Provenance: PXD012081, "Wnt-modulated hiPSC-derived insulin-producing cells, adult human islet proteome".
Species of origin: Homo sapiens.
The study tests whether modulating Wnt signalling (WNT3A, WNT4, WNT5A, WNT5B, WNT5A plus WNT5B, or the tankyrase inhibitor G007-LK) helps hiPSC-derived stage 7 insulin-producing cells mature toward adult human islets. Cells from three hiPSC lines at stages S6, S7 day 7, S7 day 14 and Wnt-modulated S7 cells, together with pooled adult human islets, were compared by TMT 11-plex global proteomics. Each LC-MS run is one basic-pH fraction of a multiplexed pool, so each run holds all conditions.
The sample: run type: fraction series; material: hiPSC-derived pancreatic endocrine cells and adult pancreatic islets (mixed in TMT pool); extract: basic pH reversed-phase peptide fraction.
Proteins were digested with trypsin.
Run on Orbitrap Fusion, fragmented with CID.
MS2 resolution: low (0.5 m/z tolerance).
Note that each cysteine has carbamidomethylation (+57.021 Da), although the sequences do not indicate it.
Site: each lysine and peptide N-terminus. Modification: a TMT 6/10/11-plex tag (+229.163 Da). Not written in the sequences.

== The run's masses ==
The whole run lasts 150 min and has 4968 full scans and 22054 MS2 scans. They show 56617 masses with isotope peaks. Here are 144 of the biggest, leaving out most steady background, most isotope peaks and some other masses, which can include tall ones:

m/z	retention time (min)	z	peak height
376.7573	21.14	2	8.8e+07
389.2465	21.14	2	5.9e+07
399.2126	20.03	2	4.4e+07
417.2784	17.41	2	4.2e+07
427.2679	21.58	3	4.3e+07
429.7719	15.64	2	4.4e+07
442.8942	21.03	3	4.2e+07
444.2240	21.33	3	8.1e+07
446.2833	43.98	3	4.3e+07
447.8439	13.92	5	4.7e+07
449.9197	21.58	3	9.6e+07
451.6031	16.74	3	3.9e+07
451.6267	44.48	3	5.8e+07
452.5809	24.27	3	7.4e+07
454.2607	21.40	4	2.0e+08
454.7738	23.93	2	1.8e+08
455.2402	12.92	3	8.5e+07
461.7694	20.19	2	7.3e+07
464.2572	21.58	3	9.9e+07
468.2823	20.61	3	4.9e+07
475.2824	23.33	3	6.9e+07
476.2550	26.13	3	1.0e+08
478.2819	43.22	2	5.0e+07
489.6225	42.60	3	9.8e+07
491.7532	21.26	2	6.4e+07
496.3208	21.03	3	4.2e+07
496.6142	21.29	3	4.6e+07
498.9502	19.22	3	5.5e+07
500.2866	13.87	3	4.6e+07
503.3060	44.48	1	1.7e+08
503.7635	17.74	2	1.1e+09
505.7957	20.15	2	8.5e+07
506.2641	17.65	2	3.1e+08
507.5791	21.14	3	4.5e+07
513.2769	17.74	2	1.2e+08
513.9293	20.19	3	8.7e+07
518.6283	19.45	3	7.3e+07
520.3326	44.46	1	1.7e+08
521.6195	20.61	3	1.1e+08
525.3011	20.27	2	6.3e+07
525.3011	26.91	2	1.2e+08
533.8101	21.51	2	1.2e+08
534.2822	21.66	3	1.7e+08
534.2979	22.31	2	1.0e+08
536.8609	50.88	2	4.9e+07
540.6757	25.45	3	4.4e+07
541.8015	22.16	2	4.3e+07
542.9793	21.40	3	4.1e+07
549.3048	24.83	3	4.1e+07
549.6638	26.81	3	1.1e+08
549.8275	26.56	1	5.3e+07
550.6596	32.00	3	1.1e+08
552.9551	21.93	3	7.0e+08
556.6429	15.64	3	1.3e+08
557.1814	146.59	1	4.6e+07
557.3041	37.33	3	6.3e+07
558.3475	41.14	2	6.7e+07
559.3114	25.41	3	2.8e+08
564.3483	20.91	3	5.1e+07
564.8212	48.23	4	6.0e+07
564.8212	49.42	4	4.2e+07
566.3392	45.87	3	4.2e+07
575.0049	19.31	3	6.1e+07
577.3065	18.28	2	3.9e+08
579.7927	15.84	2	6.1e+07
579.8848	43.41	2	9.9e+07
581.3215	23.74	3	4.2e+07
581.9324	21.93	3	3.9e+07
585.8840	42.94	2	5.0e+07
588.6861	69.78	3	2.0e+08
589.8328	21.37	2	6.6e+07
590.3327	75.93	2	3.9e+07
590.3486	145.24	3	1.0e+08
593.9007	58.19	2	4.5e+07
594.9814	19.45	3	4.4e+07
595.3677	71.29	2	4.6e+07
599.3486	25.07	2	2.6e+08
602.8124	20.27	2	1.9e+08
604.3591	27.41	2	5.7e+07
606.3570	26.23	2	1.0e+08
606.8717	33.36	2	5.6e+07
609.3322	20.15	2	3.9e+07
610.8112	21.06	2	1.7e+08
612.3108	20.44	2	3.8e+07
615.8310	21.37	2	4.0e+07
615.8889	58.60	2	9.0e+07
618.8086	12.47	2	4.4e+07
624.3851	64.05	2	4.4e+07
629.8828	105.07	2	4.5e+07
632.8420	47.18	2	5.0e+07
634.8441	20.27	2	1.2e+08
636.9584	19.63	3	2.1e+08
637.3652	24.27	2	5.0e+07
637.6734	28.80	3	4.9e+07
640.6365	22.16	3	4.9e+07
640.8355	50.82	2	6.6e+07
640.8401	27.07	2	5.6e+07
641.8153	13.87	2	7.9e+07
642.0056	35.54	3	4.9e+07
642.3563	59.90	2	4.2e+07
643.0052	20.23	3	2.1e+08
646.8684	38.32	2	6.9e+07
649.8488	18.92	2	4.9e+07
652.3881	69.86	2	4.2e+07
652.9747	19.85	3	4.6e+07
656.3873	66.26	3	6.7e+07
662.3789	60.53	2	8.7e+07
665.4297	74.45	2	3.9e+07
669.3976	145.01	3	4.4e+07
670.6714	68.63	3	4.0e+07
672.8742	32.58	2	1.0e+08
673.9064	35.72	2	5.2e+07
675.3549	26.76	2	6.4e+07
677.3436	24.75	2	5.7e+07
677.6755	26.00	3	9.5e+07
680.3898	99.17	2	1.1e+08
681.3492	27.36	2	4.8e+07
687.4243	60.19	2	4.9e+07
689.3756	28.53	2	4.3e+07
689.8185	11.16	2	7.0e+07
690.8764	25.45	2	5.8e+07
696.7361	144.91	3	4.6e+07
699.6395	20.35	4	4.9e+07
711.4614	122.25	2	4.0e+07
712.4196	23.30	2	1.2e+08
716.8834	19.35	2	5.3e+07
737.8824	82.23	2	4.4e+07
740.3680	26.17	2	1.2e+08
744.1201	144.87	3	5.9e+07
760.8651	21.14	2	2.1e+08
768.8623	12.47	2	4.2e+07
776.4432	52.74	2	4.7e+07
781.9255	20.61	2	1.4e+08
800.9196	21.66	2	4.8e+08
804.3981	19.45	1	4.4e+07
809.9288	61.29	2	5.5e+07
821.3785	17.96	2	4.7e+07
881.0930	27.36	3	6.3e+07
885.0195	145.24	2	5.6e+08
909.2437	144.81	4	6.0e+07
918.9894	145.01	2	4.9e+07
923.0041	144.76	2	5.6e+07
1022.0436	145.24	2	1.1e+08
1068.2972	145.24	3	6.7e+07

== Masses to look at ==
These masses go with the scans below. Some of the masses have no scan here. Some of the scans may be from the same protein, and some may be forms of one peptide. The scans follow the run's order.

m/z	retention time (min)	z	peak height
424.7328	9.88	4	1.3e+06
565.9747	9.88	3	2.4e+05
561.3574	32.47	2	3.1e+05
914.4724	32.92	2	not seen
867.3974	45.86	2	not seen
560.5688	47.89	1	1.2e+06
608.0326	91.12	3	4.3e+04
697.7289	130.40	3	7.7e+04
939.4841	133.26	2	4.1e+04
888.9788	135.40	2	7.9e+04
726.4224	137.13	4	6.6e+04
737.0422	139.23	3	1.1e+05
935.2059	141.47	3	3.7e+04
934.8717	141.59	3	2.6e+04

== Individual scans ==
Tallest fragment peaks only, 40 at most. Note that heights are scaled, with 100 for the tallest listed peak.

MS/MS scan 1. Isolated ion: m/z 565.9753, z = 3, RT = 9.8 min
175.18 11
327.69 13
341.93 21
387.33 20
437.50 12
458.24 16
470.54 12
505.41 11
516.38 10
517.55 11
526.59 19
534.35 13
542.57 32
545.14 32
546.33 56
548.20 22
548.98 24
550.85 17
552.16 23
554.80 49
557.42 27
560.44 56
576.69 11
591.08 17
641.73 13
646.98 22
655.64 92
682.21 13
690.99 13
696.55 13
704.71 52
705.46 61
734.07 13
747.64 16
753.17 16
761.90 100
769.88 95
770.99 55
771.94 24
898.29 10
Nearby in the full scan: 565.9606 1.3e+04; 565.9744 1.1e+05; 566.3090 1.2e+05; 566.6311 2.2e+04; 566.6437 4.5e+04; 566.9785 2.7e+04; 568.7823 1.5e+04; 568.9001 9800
Peptide call: NNSHVNREEVIR
Confidence: 99%
Peaks accounted for:
y1: 175.18
b4(2+): 341.93
y3: 387.33
b9(3+): 437.50
b2 or y7(2+): 458.24
b10(3+): 470.54
y4: 516.38
b7(2+): 526.59
b3: 545.14
y9(2+): 576.69
b8(2+): 591.08
b9(2+): 655.64
b4: 682.21
b10(2+): 704.71
b11(2+): 761.90

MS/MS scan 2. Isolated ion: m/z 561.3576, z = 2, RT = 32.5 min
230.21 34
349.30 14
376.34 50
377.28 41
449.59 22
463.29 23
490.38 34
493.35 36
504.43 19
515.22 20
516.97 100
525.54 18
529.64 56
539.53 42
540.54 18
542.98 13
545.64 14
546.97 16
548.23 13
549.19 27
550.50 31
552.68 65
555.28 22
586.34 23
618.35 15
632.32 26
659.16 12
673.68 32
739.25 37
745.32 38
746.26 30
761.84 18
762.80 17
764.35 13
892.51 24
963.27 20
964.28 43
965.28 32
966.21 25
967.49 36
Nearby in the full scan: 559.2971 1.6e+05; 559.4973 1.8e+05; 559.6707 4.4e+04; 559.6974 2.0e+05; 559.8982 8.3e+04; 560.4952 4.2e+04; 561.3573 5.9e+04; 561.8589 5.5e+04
Peptide call: unknown

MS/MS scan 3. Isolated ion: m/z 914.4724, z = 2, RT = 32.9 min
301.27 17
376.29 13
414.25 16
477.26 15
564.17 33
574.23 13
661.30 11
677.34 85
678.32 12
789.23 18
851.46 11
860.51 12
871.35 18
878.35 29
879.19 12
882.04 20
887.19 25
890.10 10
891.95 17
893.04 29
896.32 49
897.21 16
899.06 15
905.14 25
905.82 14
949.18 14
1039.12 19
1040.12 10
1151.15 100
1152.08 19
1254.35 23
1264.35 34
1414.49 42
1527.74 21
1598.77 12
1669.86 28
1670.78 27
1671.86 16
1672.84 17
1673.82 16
Peptide call: AICSQCSDISTK
Confidence: 99%
Peaks accounted for:
b1: 301.27
y1: 376.29
b2: 414.25
y2: 477.26
y3: 564.17
b3: 574.23
b4: 661.30
y4: 677.34
y4 13C: 678.32
b5: 789.23
precursor-H2O(2+): 905.14
b6: 949.18
y7: 1039.12
y7 13C: 1040.12
b8: 1151.15
b8 13C: 1152.08
y9: 1254.35
b9: 1264.35
y10: 1414.49
y11: 1527.74

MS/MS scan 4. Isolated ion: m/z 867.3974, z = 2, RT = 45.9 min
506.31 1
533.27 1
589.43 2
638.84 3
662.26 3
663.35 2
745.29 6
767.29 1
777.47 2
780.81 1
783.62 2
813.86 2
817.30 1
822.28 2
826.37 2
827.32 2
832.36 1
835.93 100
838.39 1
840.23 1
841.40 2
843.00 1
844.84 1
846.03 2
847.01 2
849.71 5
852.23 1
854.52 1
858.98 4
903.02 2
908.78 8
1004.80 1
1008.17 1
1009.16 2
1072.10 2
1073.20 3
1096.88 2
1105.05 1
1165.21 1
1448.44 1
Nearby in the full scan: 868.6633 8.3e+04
Peptide call: YIM[Oxidation]CGSDEMNIR
Confidence: 90%
Peaks accounted for:
y5: 662.26
y6: 777.47

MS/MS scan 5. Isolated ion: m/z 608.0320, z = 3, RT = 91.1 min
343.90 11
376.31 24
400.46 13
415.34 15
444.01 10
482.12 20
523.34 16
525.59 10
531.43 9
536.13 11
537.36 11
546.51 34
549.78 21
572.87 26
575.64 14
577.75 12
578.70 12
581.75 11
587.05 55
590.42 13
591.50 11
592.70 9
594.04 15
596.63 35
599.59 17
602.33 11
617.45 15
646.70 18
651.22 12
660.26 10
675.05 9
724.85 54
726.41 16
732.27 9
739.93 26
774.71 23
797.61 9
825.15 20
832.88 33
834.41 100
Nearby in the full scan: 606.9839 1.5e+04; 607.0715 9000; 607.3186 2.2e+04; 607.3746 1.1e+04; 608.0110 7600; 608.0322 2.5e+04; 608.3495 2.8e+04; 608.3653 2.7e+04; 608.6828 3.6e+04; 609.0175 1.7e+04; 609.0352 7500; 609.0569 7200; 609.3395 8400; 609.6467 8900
Peptide call: KVISYLEGEAVR
Confidence: 99%
Peaks accounted for:
b2(2+): 343.90
b3(2+): 400.46
b4(2+): 444.01
b5(2+): 525.59
y5: 531.43
precursor-H2O(3+): 602.33
b7(2+): 646.70
y6: 660.26
b8(2+): 675.05

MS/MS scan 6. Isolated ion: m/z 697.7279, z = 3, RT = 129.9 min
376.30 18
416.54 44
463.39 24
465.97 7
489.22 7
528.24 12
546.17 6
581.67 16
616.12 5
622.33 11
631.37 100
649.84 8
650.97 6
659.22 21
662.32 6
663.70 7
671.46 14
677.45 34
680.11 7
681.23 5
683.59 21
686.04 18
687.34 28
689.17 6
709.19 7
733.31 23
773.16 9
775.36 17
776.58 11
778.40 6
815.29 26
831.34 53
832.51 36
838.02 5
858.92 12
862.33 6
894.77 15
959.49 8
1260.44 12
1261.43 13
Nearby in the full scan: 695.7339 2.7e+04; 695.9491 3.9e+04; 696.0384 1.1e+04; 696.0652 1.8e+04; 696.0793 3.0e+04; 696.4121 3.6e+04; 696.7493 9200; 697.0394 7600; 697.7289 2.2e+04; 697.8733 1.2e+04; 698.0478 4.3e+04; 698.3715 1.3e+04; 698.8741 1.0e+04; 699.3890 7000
Peptide call: ALYWVNGQVPDGVSK
Confidence: 60%
Runners-up: another sequence or form (40%)
Peaks accounted for:
y1: 376.30
y6(2+): 416.54
y2: 463.39
y7(2+): 465.97
b8(2+): 581.67
b9-H2O(2+) or b9-NH3(2+): 622.33
b13(2+): 815.29
y6: 831.34
y6 13C: 832.51
b14(2+): 858.92
b5: 862.33
b6-NH3: 959.49
b9: 1260.44

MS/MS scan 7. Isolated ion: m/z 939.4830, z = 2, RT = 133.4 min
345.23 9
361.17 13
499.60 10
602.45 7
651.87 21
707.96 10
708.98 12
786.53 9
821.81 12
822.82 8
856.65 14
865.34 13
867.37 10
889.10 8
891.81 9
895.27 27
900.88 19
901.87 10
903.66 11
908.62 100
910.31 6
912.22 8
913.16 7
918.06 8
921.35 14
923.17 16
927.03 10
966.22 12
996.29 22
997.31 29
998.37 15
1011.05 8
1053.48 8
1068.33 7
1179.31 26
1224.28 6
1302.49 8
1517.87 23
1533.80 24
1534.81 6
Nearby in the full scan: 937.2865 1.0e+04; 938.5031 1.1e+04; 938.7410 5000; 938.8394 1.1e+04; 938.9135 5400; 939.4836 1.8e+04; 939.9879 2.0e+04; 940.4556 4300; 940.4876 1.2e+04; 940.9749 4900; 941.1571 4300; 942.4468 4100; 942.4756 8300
Peptide call: DPIVNVWYSVN[Deamidated]GER
Confidence: 60%
Runners-up: another sequence or form (40%)
Peaks accounted for:
b1: 345.23
y3: 361.17
b7: 1053.48
b11: 1517.87
y13: 1533.80
y13 13C: 1534.81

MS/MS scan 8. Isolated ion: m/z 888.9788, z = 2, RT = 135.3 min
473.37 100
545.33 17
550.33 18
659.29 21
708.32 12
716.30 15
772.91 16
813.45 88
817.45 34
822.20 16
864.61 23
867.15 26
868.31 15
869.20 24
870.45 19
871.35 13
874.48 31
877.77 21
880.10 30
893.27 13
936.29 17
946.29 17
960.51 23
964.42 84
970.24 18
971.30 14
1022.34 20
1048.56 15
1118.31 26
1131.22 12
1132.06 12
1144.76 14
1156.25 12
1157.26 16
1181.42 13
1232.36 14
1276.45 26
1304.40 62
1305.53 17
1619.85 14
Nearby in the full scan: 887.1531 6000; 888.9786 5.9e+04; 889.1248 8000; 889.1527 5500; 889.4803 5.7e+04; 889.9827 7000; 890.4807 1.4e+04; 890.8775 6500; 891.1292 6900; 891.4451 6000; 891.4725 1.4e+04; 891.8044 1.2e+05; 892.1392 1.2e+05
Peptide call: WENGTFPGWPK
Confidence: 99%
Peaks accounted for:
y2: 473.37
b2: 545.33
b3 or y3: 659.29
b4 or y4: 716.30
y5: 813.45
b5: 817.45
precursor-H2O(2+): 880.10
b6-H2O: 946.29
y6: 960.51
b6: 964.42
b8 or y8: 1118.31
b9: 1304.40
b9 13C: 1305.53

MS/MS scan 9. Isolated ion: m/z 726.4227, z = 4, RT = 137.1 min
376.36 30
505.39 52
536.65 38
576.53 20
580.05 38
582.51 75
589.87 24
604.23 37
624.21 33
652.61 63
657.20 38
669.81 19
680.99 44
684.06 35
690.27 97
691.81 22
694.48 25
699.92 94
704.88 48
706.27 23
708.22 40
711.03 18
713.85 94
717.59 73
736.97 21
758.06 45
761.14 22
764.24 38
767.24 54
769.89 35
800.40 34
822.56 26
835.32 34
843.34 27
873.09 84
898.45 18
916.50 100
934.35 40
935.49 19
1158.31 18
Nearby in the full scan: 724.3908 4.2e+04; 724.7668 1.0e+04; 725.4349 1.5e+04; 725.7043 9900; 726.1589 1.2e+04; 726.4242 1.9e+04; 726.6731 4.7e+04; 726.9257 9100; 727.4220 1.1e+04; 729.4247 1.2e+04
Peptide call: VITYLDHSTQKPLIACVEK
Confidence: 99%
Peaks accounted for:
y1: 376.36
y2: 505.39
b8(2+) or y8(2+): 580.05
y11(3+) or b11(3+): 582.51
y3: 604.23
b13(3+): 652.61
y13(3+): 657.20
b14(3+): 690.27
b10(2+): 694.48
b4: 706.27
b15(3+): 713.85
y4: 764.24
b16(3+): 767.24
y10(2+): 822.56
y5: 835.32
b18(3+): 843.34
y11(2+) or b11(2+): 873.09
y12(2+): 916.50
b6: 934.35
b6 13C: 935.49
b8 or y8: 1158.31

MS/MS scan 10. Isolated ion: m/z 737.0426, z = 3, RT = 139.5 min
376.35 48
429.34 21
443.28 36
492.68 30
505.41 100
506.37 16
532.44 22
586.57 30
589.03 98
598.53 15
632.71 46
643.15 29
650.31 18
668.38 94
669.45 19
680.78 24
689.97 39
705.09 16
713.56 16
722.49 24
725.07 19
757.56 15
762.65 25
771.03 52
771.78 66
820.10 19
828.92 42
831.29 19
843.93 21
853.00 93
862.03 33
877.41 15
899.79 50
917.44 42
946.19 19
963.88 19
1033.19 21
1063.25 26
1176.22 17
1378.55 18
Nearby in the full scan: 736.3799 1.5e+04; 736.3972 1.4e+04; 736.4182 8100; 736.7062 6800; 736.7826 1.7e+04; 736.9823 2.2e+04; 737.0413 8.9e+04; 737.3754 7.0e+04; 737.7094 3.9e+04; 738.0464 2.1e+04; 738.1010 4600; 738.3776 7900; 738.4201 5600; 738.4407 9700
Peptide call: LQDFSDQLSDYYEK
Confidence: 99%
Peaks accounted for:
y1: 376.35
a2: 443.28
y2: 505.41
y2 13C: 506.37
b7(2+): 532.44
b3: 586.57
b8(2+): 589.03
b9(2+): 632.71
y3-H2O: 650.31
y3: 668.38
y3 13C: 669.45
b10-H2O(2+): 680.78
b10(2+): 689.97
b11-H2O(2+): 762.65
b11(2+): 771.78
y4: 831.29
b12-H2O(2+): 843.93
b12(2+): 853.00
b13(2+): 917.44
b10: 1378.55

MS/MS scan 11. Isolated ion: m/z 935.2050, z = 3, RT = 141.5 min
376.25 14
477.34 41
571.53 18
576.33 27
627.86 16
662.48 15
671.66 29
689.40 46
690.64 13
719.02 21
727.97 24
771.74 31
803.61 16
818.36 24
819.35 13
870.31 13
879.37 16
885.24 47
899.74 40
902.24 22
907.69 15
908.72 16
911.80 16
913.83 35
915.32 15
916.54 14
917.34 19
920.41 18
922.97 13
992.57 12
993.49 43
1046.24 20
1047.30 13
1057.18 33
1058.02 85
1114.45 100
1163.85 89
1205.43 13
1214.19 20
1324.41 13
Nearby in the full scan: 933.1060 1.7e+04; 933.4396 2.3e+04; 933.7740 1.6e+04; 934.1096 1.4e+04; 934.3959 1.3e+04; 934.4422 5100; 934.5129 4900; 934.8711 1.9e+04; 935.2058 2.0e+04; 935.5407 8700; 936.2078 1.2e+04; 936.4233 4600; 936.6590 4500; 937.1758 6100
Peptide call: EKQAPELSLSSQ[Deamidated]DLELVTK
Confidence: 70%
Runners-up: EKQAPELSLSSQDLELVTK via the M+1 peak (10%); EKQ[Deamidated]APELSLSSQDLELVTK (10%)
Peaks accounted for (first sequence):
y1: 376.25
y2: 477.34
b6(2+): 571.53
y3: 576.33
b7(2+): 627.86
b8(2+): 671.66
y4: 689.40
b9-H2O(2+): 719.02
b9(2+): 727.97
b10(2+): 771.74
y5: 818.36
y5 13C: 819.35
b12(2+): 879.37
b4: 915.32
b14(2+): 993.49
b15(2+): 1058.02
b16(2+): 1114.45
b17(2+): 1163.85

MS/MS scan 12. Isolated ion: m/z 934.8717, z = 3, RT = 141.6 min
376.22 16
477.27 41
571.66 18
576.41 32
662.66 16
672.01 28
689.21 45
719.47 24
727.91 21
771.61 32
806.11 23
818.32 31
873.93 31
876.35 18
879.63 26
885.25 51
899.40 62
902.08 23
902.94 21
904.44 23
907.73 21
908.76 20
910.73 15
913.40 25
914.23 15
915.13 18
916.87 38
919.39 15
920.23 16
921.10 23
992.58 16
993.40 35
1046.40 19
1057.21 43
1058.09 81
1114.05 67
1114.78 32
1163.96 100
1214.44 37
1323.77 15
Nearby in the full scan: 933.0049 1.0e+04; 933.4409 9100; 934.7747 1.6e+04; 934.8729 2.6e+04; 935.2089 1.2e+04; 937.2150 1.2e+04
Peptide call: EKQAPELSLSSQDLELVTK
Confidence: 99%
Peaks accounted for:
y1: 376.22
y2: 477.27
b6(2+): 571.66
y3: 576.41
y4: 689.21
b9(2+): 727.91
b10(2+): 771.61
b11-H2O(2+): 806.11
y5: 818.32
y6-H2O: 913.40
y6-H2O 13C: 914.23
b14(2+): 993.40
y7: 1046.40
b15(2+): 1057.21
b16(2+): 1114.05
b17(2+): 1163.96
b18(2+): 1214.44
b8-H2O: 1323.77

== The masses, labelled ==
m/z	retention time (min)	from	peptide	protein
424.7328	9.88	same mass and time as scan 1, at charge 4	NNSHVNREEVIR	THUMPD1
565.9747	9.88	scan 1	NNSHVNREEVIR	THUMPD1
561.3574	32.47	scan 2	no label	-
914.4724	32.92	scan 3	AICSQCSDISTK	RO60
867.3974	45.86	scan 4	YIM[Oxidation]CGSDEMNIR	DCAF13
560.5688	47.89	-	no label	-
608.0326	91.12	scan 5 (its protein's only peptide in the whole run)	KVISYLEGEAVR	PMS1 (rests on one peptide)
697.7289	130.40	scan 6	ALYWVNGQVPDGVSK (uncertain)	APOB, if the peptide is right
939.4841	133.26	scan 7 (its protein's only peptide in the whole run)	DPIVNVWYSVN[Deamidated]GER (uncertain)	EIF3I, if the peptide is right (rests on one peptide)
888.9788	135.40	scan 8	WENGTFPGWPK	SF3A3
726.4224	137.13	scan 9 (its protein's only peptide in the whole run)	VITYLDHSTQKPLIACVEK	CUL4A (rests on one peptide)
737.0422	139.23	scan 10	LQDFSDQLSDYYEK	APOB
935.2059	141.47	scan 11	EKQAPELSLSSQ[Deamidated]DLELVTK (uncertain)	DFFA
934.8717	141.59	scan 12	EKQAPELSLSSQDLELVTK	DFFA